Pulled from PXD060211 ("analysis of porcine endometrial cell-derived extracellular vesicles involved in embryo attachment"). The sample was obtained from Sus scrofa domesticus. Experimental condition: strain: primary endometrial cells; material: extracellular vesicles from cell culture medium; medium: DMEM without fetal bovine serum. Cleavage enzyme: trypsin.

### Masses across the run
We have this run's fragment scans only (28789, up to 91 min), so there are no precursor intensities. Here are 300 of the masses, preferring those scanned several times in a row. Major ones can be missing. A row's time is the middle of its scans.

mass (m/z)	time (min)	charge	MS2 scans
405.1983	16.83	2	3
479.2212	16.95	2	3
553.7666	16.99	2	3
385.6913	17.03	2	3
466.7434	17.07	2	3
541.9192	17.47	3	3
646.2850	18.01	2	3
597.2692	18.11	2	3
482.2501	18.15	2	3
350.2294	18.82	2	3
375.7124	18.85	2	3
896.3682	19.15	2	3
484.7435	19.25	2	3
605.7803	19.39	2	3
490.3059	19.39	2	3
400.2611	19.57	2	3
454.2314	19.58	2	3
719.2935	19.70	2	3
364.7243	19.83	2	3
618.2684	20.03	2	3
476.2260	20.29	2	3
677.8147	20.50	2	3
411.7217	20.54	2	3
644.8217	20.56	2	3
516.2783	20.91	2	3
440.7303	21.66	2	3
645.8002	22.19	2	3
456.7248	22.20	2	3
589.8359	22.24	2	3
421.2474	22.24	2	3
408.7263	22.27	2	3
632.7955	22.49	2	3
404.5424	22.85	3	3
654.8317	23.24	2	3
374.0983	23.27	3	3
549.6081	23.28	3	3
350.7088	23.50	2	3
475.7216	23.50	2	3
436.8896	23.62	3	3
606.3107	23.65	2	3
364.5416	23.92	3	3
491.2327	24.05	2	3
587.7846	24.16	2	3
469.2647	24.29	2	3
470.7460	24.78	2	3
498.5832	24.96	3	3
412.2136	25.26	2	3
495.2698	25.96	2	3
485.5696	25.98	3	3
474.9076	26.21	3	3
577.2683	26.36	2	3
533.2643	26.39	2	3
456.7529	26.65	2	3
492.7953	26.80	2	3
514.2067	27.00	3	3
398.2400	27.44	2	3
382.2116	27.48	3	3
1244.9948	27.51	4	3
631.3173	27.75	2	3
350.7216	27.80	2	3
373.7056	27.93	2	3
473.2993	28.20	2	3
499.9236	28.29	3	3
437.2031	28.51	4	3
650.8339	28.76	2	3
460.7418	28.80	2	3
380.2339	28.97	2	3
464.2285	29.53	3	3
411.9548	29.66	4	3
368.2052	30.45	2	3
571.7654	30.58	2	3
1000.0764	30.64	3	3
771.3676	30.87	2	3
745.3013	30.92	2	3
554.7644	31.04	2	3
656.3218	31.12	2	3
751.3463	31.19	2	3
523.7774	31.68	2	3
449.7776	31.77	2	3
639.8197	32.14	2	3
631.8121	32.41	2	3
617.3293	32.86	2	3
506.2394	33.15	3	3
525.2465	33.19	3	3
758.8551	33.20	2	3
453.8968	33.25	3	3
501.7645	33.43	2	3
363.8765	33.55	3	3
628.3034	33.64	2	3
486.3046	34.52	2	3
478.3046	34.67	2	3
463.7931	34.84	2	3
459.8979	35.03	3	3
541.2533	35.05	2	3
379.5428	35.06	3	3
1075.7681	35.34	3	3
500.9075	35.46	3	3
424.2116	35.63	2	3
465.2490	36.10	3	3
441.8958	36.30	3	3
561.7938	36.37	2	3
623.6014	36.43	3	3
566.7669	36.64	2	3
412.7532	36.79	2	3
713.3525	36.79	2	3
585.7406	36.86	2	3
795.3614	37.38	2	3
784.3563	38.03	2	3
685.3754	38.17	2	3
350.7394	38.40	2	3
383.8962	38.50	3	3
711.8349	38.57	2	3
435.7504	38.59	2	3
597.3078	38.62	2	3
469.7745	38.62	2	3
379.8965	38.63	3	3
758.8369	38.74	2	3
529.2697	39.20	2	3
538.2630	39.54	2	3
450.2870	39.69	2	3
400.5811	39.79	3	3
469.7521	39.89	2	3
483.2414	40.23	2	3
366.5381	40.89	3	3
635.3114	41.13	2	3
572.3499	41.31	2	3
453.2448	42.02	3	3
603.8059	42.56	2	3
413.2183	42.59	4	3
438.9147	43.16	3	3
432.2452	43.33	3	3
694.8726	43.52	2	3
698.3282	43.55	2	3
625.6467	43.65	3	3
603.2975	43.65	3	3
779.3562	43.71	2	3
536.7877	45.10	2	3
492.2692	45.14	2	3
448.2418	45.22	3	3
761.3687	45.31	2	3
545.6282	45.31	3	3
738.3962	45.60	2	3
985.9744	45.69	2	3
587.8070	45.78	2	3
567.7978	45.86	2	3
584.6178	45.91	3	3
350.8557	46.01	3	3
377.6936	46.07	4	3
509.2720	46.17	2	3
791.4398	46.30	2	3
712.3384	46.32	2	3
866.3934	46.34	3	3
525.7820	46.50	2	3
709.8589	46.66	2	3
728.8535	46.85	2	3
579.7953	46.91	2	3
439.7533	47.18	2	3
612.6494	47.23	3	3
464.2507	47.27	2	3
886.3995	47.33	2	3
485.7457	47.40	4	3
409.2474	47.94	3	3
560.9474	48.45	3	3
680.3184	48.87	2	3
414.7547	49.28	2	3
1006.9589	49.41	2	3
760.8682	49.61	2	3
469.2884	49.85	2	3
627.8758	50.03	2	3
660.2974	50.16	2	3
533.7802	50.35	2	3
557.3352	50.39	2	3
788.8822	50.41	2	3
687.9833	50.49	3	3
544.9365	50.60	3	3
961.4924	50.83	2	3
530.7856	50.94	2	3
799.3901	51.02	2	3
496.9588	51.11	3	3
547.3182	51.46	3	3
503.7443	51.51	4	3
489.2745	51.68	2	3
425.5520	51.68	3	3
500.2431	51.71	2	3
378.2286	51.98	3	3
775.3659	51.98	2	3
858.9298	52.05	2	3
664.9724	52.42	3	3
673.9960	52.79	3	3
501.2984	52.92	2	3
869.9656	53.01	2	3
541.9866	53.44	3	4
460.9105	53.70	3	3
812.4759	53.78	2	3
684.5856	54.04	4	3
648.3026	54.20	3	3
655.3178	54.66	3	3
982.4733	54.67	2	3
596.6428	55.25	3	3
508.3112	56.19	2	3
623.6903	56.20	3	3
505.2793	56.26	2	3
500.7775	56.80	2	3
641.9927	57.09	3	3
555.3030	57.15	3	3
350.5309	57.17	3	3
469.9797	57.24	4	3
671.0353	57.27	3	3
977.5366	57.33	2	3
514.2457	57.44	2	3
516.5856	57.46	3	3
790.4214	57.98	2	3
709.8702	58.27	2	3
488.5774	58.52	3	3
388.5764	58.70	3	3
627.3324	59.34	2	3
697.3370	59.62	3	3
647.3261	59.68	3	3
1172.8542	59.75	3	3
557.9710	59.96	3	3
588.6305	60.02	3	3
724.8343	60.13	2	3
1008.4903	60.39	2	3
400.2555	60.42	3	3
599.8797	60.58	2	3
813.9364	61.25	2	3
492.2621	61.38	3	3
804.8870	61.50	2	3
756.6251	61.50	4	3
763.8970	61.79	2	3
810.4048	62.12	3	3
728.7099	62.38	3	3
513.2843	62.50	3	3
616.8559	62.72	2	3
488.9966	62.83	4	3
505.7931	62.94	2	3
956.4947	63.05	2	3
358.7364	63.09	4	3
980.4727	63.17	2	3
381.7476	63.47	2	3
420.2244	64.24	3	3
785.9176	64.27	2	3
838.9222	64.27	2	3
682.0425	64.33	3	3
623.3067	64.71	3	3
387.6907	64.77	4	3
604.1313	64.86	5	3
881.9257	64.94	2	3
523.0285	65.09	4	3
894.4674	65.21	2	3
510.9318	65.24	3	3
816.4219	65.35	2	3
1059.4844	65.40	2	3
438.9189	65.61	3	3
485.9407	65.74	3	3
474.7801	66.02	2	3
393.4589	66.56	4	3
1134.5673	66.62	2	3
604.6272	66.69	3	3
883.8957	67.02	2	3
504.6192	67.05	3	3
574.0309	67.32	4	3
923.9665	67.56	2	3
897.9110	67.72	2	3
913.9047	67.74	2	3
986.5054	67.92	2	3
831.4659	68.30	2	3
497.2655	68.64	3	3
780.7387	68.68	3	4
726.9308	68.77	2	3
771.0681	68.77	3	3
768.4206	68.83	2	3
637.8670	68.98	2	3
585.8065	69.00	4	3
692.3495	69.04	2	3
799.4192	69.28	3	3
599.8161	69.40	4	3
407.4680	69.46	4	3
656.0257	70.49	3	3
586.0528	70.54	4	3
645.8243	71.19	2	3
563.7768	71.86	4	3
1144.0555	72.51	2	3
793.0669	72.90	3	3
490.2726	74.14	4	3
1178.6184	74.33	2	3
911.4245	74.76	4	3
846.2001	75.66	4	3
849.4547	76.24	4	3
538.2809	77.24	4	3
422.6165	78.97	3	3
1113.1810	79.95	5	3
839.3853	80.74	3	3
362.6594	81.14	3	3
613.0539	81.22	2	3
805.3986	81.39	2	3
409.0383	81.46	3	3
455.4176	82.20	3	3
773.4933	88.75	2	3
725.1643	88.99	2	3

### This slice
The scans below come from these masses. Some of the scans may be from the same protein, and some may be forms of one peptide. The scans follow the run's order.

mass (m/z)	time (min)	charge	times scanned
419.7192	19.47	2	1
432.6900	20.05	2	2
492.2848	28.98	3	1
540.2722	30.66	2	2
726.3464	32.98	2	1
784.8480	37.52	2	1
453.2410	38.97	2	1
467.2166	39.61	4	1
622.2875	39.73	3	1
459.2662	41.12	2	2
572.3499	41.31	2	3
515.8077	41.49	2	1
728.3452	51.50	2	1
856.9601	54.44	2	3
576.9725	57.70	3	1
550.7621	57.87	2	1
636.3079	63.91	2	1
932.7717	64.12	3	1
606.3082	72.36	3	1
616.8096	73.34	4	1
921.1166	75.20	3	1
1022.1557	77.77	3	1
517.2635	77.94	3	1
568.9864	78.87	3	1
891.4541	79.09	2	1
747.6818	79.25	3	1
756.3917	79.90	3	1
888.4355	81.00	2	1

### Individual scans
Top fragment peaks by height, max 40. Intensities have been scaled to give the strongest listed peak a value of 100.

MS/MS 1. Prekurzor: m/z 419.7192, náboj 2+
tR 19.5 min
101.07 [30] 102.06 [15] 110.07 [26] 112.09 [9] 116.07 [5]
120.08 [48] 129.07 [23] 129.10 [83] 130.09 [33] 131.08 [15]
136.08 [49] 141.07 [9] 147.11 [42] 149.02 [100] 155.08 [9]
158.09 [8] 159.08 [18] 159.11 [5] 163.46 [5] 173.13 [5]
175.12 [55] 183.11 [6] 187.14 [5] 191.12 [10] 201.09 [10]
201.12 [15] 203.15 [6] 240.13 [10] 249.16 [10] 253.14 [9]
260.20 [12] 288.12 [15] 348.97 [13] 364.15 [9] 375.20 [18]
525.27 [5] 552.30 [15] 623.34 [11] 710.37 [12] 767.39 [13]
Interpretation: AGSAEYIK, near certain
Marked peaks:
- a2, 101.07
- immonium E, 102.06
- b2, 129.07
- y1-H2O, 129.10
- y1-NH3, 130.09
- immonium Y, 136.08
- y1, 147.11
- y2, 260.20
- int. SAE, 288.12
- int. AEY, 364.15
- y7-H2O^2, 375.20
- y4, 552.30
- y5, 623.34
- y6, 710.37
- y7, 767.39

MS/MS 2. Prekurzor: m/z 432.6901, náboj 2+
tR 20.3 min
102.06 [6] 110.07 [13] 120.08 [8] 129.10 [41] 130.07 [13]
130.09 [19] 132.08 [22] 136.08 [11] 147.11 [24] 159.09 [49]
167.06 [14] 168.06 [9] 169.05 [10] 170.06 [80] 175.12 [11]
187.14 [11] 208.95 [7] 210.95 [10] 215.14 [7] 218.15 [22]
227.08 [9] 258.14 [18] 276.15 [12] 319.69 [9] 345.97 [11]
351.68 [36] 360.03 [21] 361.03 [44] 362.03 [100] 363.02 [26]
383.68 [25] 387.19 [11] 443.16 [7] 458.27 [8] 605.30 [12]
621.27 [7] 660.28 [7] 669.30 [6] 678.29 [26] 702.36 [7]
Interpretation: WGTDEEK, near certain
Marked peaks:
- immonium E, 102.06
- y1-H2O, 129.10
- y1-NH3, 130.09
- y1, 147.11
- immonium W, 159.09
- y2-H2O, 258.14
- y2, 276.15
- y3-H2O, 387.19
- y5, 621.27
- y6-H2O, 660.28
- y6, 678.29

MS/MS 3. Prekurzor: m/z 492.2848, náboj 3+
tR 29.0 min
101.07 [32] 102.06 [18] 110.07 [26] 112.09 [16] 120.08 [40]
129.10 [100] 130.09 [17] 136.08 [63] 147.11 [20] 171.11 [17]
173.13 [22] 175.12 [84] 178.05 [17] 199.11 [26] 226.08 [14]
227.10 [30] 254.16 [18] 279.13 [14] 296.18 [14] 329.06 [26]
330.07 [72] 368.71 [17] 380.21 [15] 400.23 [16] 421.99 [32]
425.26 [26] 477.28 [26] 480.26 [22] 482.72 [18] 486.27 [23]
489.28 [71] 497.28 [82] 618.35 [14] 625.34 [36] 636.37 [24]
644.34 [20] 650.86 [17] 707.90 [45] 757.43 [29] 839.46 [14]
Interpretation: RRPPQTIQPPQR as its M+1 isotope, near certain
Marked peaks:
- immonium Q, 101.07
- immonium R-NH3, 112.09
- y1, 175.12
- b4^2, 254.16
- b2-NH3, 296.18
- b6^2, 368.71
- y3, 400.23
- b7^2, 425.26
- y4-NH3, 480.26
- precursor-NH3^3, 486.27
- b8^2, 489.28
- y4, 497.28
- b5-NH3, 618.35
- y5, 625.34
- y11-NH3^2, 650.86
- y7, 839.46

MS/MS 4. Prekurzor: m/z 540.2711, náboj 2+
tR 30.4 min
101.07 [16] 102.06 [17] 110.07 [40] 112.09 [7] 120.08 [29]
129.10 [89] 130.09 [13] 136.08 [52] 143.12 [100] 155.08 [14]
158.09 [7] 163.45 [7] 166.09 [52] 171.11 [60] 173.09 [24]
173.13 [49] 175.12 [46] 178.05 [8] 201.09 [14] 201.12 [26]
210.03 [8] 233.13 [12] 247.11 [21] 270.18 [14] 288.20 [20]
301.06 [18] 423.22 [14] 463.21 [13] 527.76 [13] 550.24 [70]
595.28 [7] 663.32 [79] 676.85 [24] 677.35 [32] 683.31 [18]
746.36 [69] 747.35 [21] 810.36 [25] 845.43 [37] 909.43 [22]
Interpretation: AVVM[+15.9949]ISC[+71.0371]NR, very likely
Marked peaks:
- immonium R-NH3, 112.09
- a2, 143.12
- y1-NH3, 158.09
- b2, 171.11
- y1, 175.12
- b3, 270.18
- y3, 463.21
- y4, 550.24
- y5, 663.32
- y6-CH4SO, 746.36
- y6, 810.36
- y7-CH4SO, 845.43
- y7, 909.43

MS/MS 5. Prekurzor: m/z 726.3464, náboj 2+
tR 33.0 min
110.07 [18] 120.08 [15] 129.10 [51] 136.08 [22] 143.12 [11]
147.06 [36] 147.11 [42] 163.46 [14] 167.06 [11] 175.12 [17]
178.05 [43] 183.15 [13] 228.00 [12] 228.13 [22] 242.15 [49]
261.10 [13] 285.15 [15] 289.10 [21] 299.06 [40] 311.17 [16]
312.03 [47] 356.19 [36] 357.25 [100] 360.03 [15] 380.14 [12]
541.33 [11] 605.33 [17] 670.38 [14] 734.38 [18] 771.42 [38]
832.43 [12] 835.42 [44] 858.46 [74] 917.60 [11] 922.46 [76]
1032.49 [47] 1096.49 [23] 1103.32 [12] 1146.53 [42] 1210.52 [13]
Interpretation: AGLNC[+71.0371]STETM[+15.9949]PIK, very likely
Marked peaks:
- y1-H2O, 129.10
- y1, 147.11
- b3, 242.15
- int. GLN, 285.15
- b4, 356.19
- y3, 357.25
- y5-CH4SO, 541.33
- y5, 605.33
- y6-CH4SO, 670.38
- y6, 734.38
- y7-CH4SO, 771.42
- y7, 835.42
- y8, 922.46
- y9-CH4SO, 1032.49
- y9, 1096.49
- y10, 1210.52

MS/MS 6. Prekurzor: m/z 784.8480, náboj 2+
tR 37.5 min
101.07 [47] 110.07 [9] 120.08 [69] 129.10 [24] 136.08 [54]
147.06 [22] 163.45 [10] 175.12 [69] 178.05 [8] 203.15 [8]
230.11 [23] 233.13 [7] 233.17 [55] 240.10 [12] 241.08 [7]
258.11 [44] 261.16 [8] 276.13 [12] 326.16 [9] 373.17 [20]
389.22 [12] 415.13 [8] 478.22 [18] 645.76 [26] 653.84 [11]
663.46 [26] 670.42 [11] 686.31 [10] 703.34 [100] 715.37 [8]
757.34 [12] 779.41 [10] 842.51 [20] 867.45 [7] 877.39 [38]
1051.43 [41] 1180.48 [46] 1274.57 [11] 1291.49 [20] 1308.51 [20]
Interpretation: LFQEC[+71.0371]C[+71.0371]PQSTDR, very likely
Marked peaks:
- immonium Q, 101.07
- immonium F, 120.08
- y1, 175.12
- int. QE-CO, 230.11
- a2, 233.17
- int. QE-H2O, 240.10
- int. QE, 258.11
- b2, 261.16
- int. FQ, 276.13
- b3, 389.22
- y4, 478.22
- y10-H2O^2, 645.76
- y6-NH3, 686.31
- y6, 703.34
- y7, 877.39
- y8, 1051.43
- y9, 1180.48
- y10-NH3, 1291.49

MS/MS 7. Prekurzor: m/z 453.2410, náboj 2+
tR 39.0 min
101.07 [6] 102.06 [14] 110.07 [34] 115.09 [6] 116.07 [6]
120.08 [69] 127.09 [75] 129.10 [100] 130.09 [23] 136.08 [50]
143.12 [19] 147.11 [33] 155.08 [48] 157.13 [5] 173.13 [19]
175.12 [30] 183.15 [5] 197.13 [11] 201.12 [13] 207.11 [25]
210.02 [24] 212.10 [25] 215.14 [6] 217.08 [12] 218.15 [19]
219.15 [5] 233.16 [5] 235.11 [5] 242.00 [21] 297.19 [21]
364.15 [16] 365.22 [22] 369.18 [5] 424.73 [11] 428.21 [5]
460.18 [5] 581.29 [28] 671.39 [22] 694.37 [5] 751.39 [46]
Interpretation: GPGISEFAK, near certain
Marked peaks:
- immonium E, 102.06
- immonium F, 120.08
- a2, 127.09
- y1-H2O, 129.10
- y1-NH3, 130.09
- y1, 147.11
- b2, 155.08
- y2-NH3, 201.12
- b3, 212.10
- int. SE, 217.08
- y2, 218.15
- int. SEF, 364.15
- y3, 365.22
- y8^2, 424.73
- y5, 581.29
- y6, 694.37
- y7, 751.39

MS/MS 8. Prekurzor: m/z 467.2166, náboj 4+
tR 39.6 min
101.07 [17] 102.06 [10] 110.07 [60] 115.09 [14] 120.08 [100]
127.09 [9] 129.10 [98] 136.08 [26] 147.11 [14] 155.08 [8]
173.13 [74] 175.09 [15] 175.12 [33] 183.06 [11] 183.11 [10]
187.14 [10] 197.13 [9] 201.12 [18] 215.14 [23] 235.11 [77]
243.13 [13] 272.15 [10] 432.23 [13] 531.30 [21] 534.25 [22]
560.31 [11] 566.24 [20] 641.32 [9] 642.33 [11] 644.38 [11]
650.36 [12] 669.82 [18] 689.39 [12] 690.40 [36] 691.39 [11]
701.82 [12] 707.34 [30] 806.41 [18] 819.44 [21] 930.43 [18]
Interpretation: DFTVSALHGDM[Oxidation]DQKER as its M+1 isotope, toss-up
Marked peaks:
- immonium Q, 101.07
- immonium E, 102.06
- immonium H, 110.07
- immonium F, 120.08
- y1, 175.12
- a2, 235.11
- y4-NH3^2, 272.15
- y9-CH4SO^2, 534.25
- y4, 560.31
- y9^2, 566.24
- y12-CH4SO^2, 669.82
- y12^2, 701.82
- y8-CH4SO, 930.43

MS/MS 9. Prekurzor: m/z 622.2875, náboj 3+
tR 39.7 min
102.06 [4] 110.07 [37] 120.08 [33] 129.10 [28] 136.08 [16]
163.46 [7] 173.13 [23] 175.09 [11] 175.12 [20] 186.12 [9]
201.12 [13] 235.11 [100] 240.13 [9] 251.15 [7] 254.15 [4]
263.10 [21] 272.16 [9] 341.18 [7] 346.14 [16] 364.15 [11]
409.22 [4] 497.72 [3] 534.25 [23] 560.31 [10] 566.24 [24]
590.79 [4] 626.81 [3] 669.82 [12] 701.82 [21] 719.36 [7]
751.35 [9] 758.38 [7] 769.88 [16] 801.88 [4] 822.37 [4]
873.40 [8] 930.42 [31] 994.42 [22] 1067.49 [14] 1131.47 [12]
Interpretation: DFTVSALHGDM[Oxidation]DQKER, near certain
Marked peaks:
- immonium E, 102.06
- immonium H, 110.07
- immonium F, 120.08
- int. TV-CO, 173.13
- y1, 175.12
- int. TV, 201.12
- a2, 235.11
- int. LH, 251.15
- int. SAL-H2O, 254.15
- b2, 263.10
- int. SAL, 272.16
- b3-H2O, 346.14
- b3, 364.15
- int. SALH, 409.22
- y8^2, 497.72
- y9-CH4SO^2, 534.25
- y4, 560.31
- y9^2, 566.24
- y12-CH4SO^2, 669.82
- y12^2, 701.82
- y13-CH4SO^2, 719.36
- y13^2, 751.35
- y6-CH4SO, 758.38
- y14-CH4SO^2, 769.88
- y14^2, 801.88
- y6, 822.37
- y7-CH4SO, 873.40
- y8-CH4SO, 930.42
- y8, 994.42
- y9-CH4SO, 1067.49
- y9, 1131.47

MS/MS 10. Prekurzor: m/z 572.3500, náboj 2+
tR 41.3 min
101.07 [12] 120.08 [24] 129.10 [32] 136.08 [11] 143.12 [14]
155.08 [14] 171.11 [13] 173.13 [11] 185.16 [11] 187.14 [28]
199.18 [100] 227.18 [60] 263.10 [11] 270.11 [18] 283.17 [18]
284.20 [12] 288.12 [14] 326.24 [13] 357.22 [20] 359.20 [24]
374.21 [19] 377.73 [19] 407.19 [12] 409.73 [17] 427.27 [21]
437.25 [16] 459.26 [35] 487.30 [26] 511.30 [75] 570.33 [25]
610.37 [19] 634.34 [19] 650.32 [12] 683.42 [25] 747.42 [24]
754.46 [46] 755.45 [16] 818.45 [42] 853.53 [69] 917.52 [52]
Interpretation: LIVALM[Oxidation]KPSR, near certain
Marked peaks:
- int. VA-CO, 143.12
- int. VA, 171.11
- a2, 199.18
- b2, 227.18
- int. IVA, 284.20
- b3, 326.24
- y3, 359.20
- y6^2, 374.21
- y7-CH4SO^2, 377.73
- y7^2, 409.73
- y8-CH4SO^2, 427.27
- y8^2, 459.26
- y4, 487.30
- y5-CH4SO, 570.33
- y5, 634.34
- y6-CH4SO, 683.42
- y6, 747.42
- y7-CH4SO, 754.46
- y7, 818.45
- y8-CH4SO, 853.53
- y8, 917.52

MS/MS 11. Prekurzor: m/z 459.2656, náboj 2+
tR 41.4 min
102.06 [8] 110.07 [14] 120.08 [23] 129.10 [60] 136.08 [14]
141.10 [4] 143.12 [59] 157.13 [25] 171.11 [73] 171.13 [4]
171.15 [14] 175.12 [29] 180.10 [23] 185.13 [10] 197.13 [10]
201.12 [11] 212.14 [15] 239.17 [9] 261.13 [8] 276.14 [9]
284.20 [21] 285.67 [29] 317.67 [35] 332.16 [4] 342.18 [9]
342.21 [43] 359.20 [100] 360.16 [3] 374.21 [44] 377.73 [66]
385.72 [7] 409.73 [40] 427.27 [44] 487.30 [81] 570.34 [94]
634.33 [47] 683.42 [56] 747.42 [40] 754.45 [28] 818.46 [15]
Relative to scan 10, this peptide measures about 226.17 Da lighter. The peaks in common include scan 10's y3, y4, y5, y6, y6^2, y7 and y7^2.
Interpretation: VALM[Oxidation]KPSR, near certain
Marked peaks:
- a2, 143.12
- int. AL-CO, 157.13
- b2, 171.11
- y1, 175.12
- int. AL, 185.13
- int. LM[Oxidation], 261.13
- int. M[Oxidation]K, 276.14
- b3, 284.20
- y5-CH4SO^2, 285.67
- y5^2, 317.67
- int. ALM[Oxidation], 332.16
- y3-NH3, 342.18
- y6-CH4SO^2, 342.21
- y3, 359.20
- y6^2, 374.21
- y7-CH4SO^2, 377.73
- y7^2, 409.73
- precursor-CH4SO^2, 427.27
- y4, 487.30
- y5-CH4SO, 570.34
- y5, 634.33
- y6-CH4SO, 683.42
- y6, 747.42
- y7-CH4SO, 754.45
- y7, 818.46

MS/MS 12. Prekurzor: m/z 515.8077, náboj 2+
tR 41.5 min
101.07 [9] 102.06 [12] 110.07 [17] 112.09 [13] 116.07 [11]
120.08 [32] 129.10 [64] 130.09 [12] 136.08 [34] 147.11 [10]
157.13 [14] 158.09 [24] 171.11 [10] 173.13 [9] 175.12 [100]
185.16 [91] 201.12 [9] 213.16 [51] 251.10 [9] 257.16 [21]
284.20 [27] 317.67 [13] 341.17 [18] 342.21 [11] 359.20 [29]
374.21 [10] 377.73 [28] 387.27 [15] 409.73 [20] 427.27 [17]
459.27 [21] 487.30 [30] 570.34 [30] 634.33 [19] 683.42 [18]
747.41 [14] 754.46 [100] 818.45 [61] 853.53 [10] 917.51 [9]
Compared with scan 11, this peptide measures about 113.08 Da heavier. The peaks in common include that scan's y3, y4, y5, y5^2, y6, y6^2, y7 and y7^2. Moved by the same mass: scan 11's b2 to 284.20 (b3 here).
Interpretation: IVALM[Oxidation]KPSR, near certain
Marked peaks:
- immonium R-NH3, 112.09
- y1-NH3, 158.09
- int. VA, 171.11
- y1, 175.12
- a2, 185.16
- b2, 213.16
- b3, 284.20
- y5^2, 317.67
- y6-CH4SO^2, 342.21
- y3, 359.20
- y6^2, 374.21
- y7-CH4SO^2, 377.73
- y7^2, 409.73
- y8-CH4SO^2, 427.27
- y8^2, 459.27
- y4, 487.30
- y5-CH4SO, 570.34
- y5, 634.33
- y6-CH4SO, 683.42
- y6, 747.41
- y7-CH4SO, 754.46
- y7, 818.45
- y8-CH4SO, 853.53

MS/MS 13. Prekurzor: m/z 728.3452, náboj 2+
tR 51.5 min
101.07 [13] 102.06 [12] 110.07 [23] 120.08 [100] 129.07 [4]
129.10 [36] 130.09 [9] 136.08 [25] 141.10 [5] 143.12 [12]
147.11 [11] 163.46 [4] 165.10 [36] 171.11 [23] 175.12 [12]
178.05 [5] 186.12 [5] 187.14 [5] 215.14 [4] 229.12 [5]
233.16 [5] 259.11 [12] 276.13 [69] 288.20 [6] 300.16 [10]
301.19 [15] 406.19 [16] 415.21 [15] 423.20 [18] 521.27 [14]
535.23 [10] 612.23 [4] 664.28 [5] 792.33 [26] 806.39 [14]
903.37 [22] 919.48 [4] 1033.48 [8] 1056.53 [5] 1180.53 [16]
Interpretation: FQFIQGAEESGDK, near certain
Marked peaks:
- immonium Q, 101.07
- immonium E, 102.06
- immonium F, 120.08
- int. GA, 129.07
- y1-H2O, 129.10
- y1-NH3, 130.09
- y1, 147.11
- b2-NH3, 259.11
- b2, 276.13
- y4, 406.19
- b3, 423.20
- y5, 535.23
- y6, 664.28
- y8, 792.33
- y9-NH3, 903.37
- y10, 1033.48
- y11, 1180.53

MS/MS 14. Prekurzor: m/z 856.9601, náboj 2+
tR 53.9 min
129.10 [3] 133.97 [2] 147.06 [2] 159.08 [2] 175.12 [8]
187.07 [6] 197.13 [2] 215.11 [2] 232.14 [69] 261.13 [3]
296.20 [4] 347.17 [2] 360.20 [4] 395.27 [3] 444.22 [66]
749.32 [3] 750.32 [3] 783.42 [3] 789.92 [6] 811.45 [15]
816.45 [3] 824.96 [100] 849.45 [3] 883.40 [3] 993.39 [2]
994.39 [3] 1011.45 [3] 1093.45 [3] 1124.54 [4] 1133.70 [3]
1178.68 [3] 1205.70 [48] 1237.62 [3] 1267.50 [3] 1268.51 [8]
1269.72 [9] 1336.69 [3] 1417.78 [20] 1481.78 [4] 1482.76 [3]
Interpretation: M[Oxidation]LVVLLQANRDPDGR, very likely
Marked peaks:
- y1, 175.12
- b2-CH4SO, 197.13
- y2-NH3, 215.11
- y2, 232.14
- b2, 261.13
- b3-CH4SO, 296.20
- y3, 347.17
- b3, 360.20
- b4-CH4SO, 395.27
- y4, 444.22
- precursor-CH4SO^2, 824.96
- y8-NH3, 883.40
- y9-NH3, 1011.45
- y10-NH3, 1124.54
- b11-CH4SO, 1205.70
- y11-NH3, 1237.62
- y12-NH3, 1336.69
- b13-CH4SO, 1417.78
- b13, 1481.78

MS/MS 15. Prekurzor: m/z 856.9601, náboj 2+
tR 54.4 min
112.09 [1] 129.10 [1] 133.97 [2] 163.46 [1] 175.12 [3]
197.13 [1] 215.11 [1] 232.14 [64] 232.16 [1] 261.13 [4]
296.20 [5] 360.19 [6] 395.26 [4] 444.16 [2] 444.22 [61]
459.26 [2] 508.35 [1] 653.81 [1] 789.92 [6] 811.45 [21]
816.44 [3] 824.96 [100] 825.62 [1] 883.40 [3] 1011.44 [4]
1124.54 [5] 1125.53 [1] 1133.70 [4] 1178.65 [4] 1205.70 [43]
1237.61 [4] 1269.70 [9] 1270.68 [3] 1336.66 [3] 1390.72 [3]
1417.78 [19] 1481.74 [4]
Same precursor as scan 14. The peaks in common include that scan's b2, b3, y1, y2 and y4.
Interpretation: M[Oxidation]LVVLLQANRDPDGR, very likely
Marked peaks:
- immonium R-NH3, 112.09
- y1, 175.12
- b2-CH4SO, 197.13
- y2-NH3, 215.11
- y2, 232.14
- b2, 261.13
- b3-CH4SO, 296.20
- b3, 360.19
- b4-CH4SO, 395.26
- y4, 444.22
- b4, 459.26
- b5-CH4SO, 508.35
- precursor-CH4SO^2, 824.96
- y8-NH3, 883.40
- y10-NH3, 1124.54
- b11-CH4SO, 1205.70
- b11, 1269.70
- b13-CH4SO, 1417.78

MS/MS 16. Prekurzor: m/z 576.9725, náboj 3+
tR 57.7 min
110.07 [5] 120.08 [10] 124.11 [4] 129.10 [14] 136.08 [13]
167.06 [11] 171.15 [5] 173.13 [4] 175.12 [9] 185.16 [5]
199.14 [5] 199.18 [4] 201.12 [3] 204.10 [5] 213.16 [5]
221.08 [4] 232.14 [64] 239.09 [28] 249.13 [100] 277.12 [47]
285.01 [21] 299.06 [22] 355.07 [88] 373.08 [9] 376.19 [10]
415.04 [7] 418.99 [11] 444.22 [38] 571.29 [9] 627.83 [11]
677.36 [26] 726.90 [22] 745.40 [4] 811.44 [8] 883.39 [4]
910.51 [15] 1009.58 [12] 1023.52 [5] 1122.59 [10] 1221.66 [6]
Compared with scan 14, the neutral mass is about 15.99 Da heavier. Recurring here: scan 14's y1, y2 and y4. Shifted by that mass: scan 14's b2 to 277.12, b3 to 376.19.
Interpretation: M[Dioxidation]LVVLLQANRDPDGR, very likely
Marked peaks:
- int. VV-CO, 171.15
- y1, 175.12
- int. LV-CO, 185.16
- int. VV, 199.14
- int. LV, 213.16
- y2, 232.14
- a2, 249.13
- b2, 277.12
- b3, 376.19
- y4, 444.22
- y10^2, 571.29
- y11^2, 627.83
- y12^2, 677.36
- y13^2, 726.90
- y8-NH3, 883.39

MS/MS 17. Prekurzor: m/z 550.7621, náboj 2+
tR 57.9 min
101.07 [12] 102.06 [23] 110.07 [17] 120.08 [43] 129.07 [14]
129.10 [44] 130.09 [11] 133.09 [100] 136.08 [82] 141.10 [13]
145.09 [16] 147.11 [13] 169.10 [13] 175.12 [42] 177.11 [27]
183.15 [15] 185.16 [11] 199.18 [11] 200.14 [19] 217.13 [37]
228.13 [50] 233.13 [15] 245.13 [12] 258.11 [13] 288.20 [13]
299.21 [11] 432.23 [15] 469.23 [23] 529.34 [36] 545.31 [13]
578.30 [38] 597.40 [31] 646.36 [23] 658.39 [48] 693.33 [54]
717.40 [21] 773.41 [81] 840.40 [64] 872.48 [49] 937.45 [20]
Interpretation: YPFDFQGAR, near certain
Marked peaks:
- immonium Q, 101.07
- immonium F, 120.08
- immonium Y, 136.08
- y1, 175.12
- a2, 233.13
- y8^2, 469.23
- y5, 578.30
- y6, 693.33
- y7, 840.40
- y8, 937.45
Probable second peptide in the scan: GGIVDEGALLR [z=2] - b3 228.13, y2 288.20, y5 529.34, y6 658.39, y7 773.41, y8 872.48

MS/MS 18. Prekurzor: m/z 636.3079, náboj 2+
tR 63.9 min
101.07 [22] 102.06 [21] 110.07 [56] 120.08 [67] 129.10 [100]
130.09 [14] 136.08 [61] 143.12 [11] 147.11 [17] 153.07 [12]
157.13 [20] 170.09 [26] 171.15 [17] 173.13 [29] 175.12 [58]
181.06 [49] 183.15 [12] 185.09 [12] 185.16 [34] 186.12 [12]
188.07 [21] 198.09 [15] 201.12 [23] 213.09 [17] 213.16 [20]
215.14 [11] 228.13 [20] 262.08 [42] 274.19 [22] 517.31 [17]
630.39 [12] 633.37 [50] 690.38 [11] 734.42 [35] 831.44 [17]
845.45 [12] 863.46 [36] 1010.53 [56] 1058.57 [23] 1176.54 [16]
Interpretation: NM[Oxidation]FETPFLTR, near certain
Marked peaks:
- immonium E, 102.06
- immonium F, 120.08
- y1, 175.12
- b2-CH4SO, 198.09
- b2, 262.08
- y5, 633.37
- y6, 734.42
- y7-H2O, 845.45
- y7, 863.46
- y8, 1010.53

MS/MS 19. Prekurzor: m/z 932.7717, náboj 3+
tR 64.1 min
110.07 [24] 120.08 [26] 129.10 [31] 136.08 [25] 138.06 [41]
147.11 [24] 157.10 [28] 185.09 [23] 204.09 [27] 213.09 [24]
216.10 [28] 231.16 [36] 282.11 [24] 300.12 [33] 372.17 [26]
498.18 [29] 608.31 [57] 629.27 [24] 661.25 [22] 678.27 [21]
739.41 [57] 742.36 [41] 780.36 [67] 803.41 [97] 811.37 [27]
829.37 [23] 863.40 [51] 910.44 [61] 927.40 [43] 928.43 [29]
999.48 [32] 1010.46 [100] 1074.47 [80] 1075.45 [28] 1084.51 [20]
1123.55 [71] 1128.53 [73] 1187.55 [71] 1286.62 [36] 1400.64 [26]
Interpretation: AYHEQLSVSEITNAC[+71.0371]FEPANQM[+15.9949]VK, very likely
Marked peaks:
- immonium H, 110.07
- immonium F, 120.08
- y1-H2O, 129.10
- immonium Y, 136.08
- y1, 147.11
- b3, 372.17
- b5, 629.27
- y7-CH4SO, 739.41
- b6, 742.36
- y7, 803.41
- b7-H2O, 811.37
- b7, 829.37
- b8-H2O, 910.44
- y19^2, 1084.51

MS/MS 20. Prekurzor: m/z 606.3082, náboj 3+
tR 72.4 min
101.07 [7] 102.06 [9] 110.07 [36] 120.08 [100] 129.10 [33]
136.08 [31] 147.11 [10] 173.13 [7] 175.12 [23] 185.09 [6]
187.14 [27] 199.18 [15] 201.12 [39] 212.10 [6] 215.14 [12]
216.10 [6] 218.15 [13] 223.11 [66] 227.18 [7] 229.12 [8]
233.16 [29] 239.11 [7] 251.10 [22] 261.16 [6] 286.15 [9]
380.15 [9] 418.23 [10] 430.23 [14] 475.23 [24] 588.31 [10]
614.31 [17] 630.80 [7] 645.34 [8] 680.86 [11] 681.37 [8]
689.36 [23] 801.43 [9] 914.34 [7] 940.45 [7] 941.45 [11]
Interpretation: no peptide assigned

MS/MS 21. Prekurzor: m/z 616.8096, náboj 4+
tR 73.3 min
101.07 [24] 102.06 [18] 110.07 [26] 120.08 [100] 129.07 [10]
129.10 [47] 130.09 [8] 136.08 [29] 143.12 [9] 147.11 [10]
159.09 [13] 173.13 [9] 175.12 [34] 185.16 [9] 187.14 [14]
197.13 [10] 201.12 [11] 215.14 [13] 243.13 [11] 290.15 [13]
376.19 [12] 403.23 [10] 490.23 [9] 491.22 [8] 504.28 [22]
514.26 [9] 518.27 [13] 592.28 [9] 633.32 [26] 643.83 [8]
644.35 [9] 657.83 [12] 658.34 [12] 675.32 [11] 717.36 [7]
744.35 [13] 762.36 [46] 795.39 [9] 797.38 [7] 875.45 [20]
Interpretation: RVFDKYM[Oxidation]TISGFQIEETIDR, very likely
Marked peaks:
- immonium Q, 101.07
- immonium E, 102.06
- b2-NH3^2, 120.08
- immonium Y, 136.08
- int. IS-CO, 173.13
- y1, 175.12
- int. TI-CO, 187.14
- int. TI-H2O, 197.13
- int. IS, 201.12
- int. TI, 215.14
- int. IE, 243.13
- y2, 290.15
- y3, 403.23
- y4, 504.28
- b4, 518.27
- y5, 633.32
- b11^2, 657.83
- y6-H2O, 744.35
- y6, 762.36
- b13^2, 795.39
- y7, 875.45

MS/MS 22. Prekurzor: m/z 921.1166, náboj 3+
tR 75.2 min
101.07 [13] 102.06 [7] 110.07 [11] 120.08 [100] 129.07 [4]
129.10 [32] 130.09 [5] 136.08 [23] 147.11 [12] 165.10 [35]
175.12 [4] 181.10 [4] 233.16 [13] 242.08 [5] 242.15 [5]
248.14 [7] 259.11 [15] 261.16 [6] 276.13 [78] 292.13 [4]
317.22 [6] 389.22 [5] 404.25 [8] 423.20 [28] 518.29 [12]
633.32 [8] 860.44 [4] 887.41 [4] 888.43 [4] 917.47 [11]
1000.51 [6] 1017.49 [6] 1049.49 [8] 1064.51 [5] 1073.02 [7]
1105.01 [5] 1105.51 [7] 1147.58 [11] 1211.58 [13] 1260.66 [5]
Relative to scan 13, the neutral mass is about 1305.65 Da heavier. Shared peaks include scan 13's b2, b3 and y1.
Interpretation: FQFIQGAEESGDKIFM[Oxidation]GNLDNSGLK, very likely
Marked peaks:
- immonium Q, 101.07
- immonium E, 102.06
- immonium F, 120.08
- int. GA, 129.07
- y1-H2O, 129.10
- y1-NH3, 130.09
- y1, 147.11
- int. FI-CO, 233.16
- int. IQ, 242.15
- a2, 248.14
- b2-NH3, 259.11
- int. FI, 261.16
- b2, 276.13
- y3, 317.22
- int. QFI, 389.22
- y4, 404.25
- b3, 423.20
- y5, 518.29
- y6, 633.32
- y8, 860.44
- y9, 917.47
- y20-CH4SO^2, 1017.49
- y20^2, 1049.49
- y10, 1064.51
- y21-NH3^2, 1105.01
- y21-NH3^2 13C, 1105.51
- y11-CH4SO, 1147.58
- y11, 1211.58
- y12-CH4SO, 1260.66

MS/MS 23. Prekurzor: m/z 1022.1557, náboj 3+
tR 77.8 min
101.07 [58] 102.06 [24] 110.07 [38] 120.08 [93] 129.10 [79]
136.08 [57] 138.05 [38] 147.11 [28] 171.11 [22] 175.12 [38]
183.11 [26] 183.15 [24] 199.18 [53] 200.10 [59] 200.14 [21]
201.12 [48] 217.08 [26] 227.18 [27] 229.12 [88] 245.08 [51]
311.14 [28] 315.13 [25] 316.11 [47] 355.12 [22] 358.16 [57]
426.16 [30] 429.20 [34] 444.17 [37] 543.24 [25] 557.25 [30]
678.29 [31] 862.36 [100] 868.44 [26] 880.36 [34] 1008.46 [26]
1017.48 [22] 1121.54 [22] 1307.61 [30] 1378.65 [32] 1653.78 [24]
Interpretation: IDEAQVEQDAQALFQAGELKW[Oxidation]GTDEEK, very likely
Marked peaks:
- immonium Q, 101.07
- immonium E, 102.06
- immonium F, 120.08
- y1-H2O, 129.10
- y1, 147.11
- int. AQ, 200.10
- a2, 201.12
- int. TD, 217.08
- b2, 229.12
- int. DE, 245.08
- y5^2, 311.14
- int. QDA, 315.13
- int. DEA, 316.11
- b3, 358.16
- b4, 429.20
- int. DEAQ, 444.17
- b5, 557.25
- y6, 678.29
- y7-H2O, 862.36
- y7, 880.36
- y8, 1008.46
- y9, 1121.54
- y11, 1307.61
- y12, 1378.65
- y14, 1653.78

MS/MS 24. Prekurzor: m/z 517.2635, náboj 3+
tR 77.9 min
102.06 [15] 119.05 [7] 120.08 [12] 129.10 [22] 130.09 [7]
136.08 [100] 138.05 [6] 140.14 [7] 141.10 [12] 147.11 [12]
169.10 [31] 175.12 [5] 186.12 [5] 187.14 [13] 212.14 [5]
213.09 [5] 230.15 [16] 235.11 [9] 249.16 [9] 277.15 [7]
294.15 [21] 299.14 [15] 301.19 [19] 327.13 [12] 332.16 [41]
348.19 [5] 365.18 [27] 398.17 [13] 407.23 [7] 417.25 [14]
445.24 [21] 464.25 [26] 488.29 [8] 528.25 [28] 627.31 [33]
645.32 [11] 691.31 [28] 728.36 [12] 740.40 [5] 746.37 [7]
Interpretation: PAYLAETLYYAM[Oxidation]K, very likely
Marked peaks:
- immonium E, 102.06
- y1-H2O, 129.10
- y1-NH3, 130.09
- immonium Y, 136.08
- a2, 141.10
- y1, 147.11
- b2, 169.10
- y2-CH4SO, 230.15
- int. AY, 235.11
- int. YL-CO, 249.16
- int. YL, 277.15
- y2, 294.15
- int. YY-CO, 299.14
- y3-CH4SO, 301.19
- int. YY, 327.13
- b3, 332.16
- int. AYL, 348.19
- y3, 365.18
- int. YYA, 398.17
- a4, 417.25
- b4, 445.24
- y4-CH4SO, 464.25
- y4, 528.25
- b6-H2O, 627.31
- b6, 645.32
- y5, 691.31
- b7-H2O, 728.36
- y6-CH4SO, 740.40
- b7, 746.37

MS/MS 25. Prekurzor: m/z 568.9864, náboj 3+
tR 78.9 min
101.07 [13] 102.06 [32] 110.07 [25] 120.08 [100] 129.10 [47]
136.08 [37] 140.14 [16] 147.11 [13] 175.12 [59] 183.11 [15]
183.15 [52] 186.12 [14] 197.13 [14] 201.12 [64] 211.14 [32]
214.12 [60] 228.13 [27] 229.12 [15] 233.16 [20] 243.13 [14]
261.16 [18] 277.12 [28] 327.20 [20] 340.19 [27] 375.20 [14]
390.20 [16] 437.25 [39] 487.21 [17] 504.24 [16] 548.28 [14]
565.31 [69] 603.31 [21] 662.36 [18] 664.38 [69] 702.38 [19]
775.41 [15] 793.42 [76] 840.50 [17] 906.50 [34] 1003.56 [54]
Interpretation: VNLFEVPLEVQYVR, very likely
Marked peaks:
- immonium Q, 101.07
- immonium E, 102.06
- immonium F, 120.08
- immonium Y, 136.08
- y1, 175.12
- int. PL-CO, 183.15
- a2, 186.12
- int. VP, 197.13
- int. EV-CO, 201.12
- int. PL, 211.14
- b2, 214.12
- int. NL, 228.13
- int. EV, 229.12
- int. LF-CO, 233.16
- int. LE, 243.13
- int. LF, 261.16
- int. FE, 277.12
- b3, 327.20
- int. PLE, 340.19
- int. NLF, 375.20
- int. LFE, 390.20
- y3, 437.25
- int. NLFE, 504.24
- y4-NH3, 548.28
- y4, 565.31
- b5, 603.31
- y5, 664.38
- b6, 702.38
- y6-H2O, 775.41
- y6, 793.42
- y7, 906.50
- y8, 1003.56

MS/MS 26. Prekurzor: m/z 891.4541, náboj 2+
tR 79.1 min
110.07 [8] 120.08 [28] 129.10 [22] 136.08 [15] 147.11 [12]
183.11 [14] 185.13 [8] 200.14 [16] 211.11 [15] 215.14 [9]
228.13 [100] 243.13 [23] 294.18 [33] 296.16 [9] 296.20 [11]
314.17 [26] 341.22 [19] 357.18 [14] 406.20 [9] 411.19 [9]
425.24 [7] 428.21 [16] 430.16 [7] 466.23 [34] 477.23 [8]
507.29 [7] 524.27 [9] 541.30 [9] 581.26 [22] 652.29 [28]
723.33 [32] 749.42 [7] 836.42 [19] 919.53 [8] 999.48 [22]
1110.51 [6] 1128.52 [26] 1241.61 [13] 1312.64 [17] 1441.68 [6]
Interpretation: LNLEAIEYLAADGDFK, near certain
Marked peaks:
- immonium F, 120.08
- y1-H2O, 129.10
- immonium Y, 136.08
- y1, 147.11
- int. AI, 185.13
- a2, 200.14
- b2-NH3, 211.11
- int. LE-CO, 215.14
- b2, 228.13
- int. LE, 243.13
- y2, 294.18
- int. LEA-H2O, 296.16
- int. LEA, 314.17
- b3, 341.22
- int. NLE, 357.18
- int. IEY, 406.20
- int. NLEA, 428.21
- y4, 466.23
- int. AIEY, 477.23
- b5-NH3, 524.27
- b5, 541.30
- y5, 581.26
- y6, 652.29
- y7, 723.33
- y8, 836.42
- y9, 999.48
- y10-H2O, 1110.51
- y10, 1128.52
- y11, 1241.61
- y12, 1312.64
- y13, 1441.68

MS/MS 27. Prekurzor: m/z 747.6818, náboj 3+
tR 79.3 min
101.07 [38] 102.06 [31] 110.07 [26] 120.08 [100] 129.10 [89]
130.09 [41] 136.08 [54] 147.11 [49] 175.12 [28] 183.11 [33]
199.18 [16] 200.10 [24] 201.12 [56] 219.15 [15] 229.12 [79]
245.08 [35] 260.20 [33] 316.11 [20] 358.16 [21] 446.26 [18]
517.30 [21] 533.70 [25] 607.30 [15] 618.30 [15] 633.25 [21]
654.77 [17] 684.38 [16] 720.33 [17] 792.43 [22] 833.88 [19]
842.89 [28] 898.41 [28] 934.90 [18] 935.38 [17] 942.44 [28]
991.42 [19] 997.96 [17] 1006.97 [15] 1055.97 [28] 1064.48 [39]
Interpretation: IDEAQVEQDAQALFQAGELK plus a calcium ion in place of two protons (+37.947 Da), site not determined, toss-up
Marked peaks:
- immonium Q, 101.07
- immonium E, 102.06
- immonium F, 120.08
- y1-H2O, 129.10
- y1-NH3, 130.09
- y1, 147.11
- int. AQ, 200.10
- a2, 201.12
- b2, 229.12
- int. DE, 245.08
- y2, 260.20
- int. DEA, 316.11
- b3, 358.16
- y4, 446.26
- y5, 517.30
- y13-NH3^2, 720.33
- y7, 792.43
- y15-H2O^2, 833.88
- y15^2, 842.89
- y16-NH3^2, 898.41
- y17^2, 942.44
- y18-H2O^2, 997.96
- y18^2, 1006.97
- y19-NH3^2, 1055.97
- y19^2, 1064.48

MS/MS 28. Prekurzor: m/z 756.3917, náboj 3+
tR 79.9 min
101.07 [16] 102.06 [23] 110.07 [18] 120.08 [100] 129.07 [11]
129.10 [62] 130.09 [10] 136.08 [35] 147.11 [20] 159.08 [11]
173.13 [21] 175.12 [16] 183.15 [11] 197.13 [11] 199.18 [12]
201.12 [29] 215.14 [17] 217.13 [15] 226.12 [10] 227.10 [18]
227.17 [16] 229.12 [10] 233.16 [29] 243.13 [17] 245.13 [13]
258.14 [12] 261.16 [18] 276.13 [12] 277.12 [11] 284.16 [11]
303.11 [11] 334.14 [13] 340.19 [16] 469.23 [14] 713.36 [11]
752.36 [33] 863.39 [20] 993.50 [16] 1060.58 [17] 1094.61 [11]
Interpretation: FLTSLPFPELEIQGTGDFQK, toss-up
Marked peaks:
- immonium Q, 101.07
- immonium E, 102.06
- immonium F, 120.08
- y1-H2O, 129.10
- y1-NH3, 130.09
- y1, 147.11
- a2, 233.16
- y2-NH3, 258.14
- b2, 261.16
- int. PEL, 340.19
- int. PELE, 469.23
- y7, 752.36
- y8-NH3, 863.39
- y9, 993.50

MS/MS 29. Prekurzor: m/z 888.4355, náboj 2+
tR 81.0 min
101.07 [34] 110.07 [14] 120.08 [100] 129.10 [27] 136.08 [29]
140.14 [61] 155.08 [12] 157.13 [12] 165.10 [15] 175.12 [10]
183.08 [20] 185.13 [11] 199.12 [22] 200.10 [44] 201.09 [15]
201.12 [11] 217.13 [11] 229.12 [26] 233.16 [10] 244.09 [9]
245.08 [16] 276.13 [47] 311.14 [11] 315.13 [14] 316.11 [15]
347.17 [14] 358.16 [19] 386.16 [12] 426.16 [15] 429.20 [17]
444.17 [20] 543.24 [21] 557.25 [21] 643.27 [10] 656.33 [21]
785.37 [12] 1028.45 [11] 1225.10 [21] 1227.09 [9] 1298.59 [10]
Against scan 23, the neutral mass is about 1288.59 Da lighter. Shared peaks include that scan's b2, b3, b4 and b5.
Interpretation: IDEAQVEQDAQALFQA, very likely
Marked peaks:
- immonium Q, 101.07
- immonium F, 120.08
- y2-H2O, 200.10
- y2-NH3, 201.09
- a2, 201.12
- b2, 229.12
- int. QDA, 315.13
- int. DEA, 316.11
- y3-H2O, 347.17
- b3, 358.16
- int. DAQA, 386.16
- b4, 429.20
- int. DEAQ, 444.17
- b5, 557.25
- b6, 656.33
- b7, 785.37
- b9, 1028.45
- b12, 1298.59

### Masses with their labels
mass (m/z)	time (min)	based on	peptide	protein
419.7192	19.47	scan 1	AGSAEYIK	a variant or close relative of MFGE8
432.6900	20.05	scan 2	WGTDEEK	ANXA5
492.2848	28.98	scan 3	RRPPQTIQPPQR as its M+1 isotope	ADAM10
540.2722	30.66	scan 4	AVVM[+15.9949]ISC[+71.0371]NR	M6PR
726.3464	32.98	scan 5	AGLNC[+71.0371]STETM[+15.9949]PIK	EIF2S1
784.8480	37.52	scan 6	LFQEC[+71.0371]C[+71.0371]PQSTDR	HNRNPK
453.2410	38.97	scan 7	GPGISEFAK	ENTPD1
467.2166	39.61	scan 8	DFTVSALHGDM[Oxidation]DQKER as its M+1 isotope (only a guess)	RNA helicase (A0A8D1XGK8), if the peptide is right
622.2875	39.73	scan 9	DFTVSALHGDM[Oxidation]DQKER	RNA helicase (A0A8D1XGK8)
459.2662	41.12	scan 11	VALM[Oxidation]KPSR	ANXA5
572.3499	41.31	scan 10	LIVALM[Oxidation]KPSR	ANXA5
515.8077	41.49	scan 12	IVALM[Oxidation]KPSR	ANXA5
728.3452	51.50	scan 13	FQFIQGAEESGDK	MFGE8
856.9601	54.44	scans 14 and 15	M[Oxidation]LVVLLQANRDPDGR	ANXA5
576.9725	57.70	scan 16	M[Dioxidation]LVVLLQANRDPDGR	ANXA5
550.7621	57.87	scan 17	YPFDFQGAR	ENTPD1
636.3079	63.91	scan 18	NM[Oxidation]FETPFLTR	MFGE8
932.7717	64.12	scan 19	AYHEQLSVSEITNAC[+71.0371]FEPANQM[+15.9949]VK	a variant or close relative of TUBA1B
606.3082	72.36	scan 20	unassigned	-
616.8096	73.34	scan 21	RVFDKYM[Oxidation]TISGFQIEETIDR	ANXA5
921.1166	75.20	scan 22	FQFIQGAEESGDKIFM[Oxidation]GNLDNSGLK	MFGE8
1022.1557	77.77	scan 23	IDEAQVEQDAQALFQAGELKW[Oxidation]GTDEEK	ANXA5
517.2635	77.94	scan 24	PAYLAETLYYAM[Oxidation]K	ANXA5
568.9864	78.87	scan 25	VNLFEVPLEVQYVR	MFGE8
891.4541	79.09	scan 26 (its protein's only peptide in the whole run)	LNLEAIEYLAADGDFK	Galectin (A0A4X1V5B0) (rests on one peptide)
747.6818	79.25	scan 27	IDEAQVEQDAQALFQAGELK with a calcium ion in place of two protons (+37.947 Da); the site is not settled (only a guess)	ANXA5, if the peptide is right
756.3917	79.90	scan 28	FLTSLPFPELEIQGTGDFQK (uncertain)	ENTPD1, if the peptide is right
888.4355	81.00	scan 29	IDEAQVEQDAQALFQA	ANXA5

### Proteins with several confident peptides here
- Scans 1, 13, 18, 22 and 25: 5 peptides of Lactadherin (MFGE8, P79385) or of its close relatives.
- Scans 2, 10, 11, 12, 14, 15, 16, 21, 23, 24 and 29: 9 peptides of Annexin (ANXA5, A0A8D0QF74). These scans cover residues 80-89, 152-193, 208-227 and 248-260 of its 321 residues. Scan 27 may belong here too.
- Scans 7 and 17: 2 peptides of Ectonucleoside triphosphate diphosphohydrolase 1 (ENTPD1, Q9MYU4). These scans cover residues 88-96 and 159-167 of its 510 residues. Scan 28 may belong here too.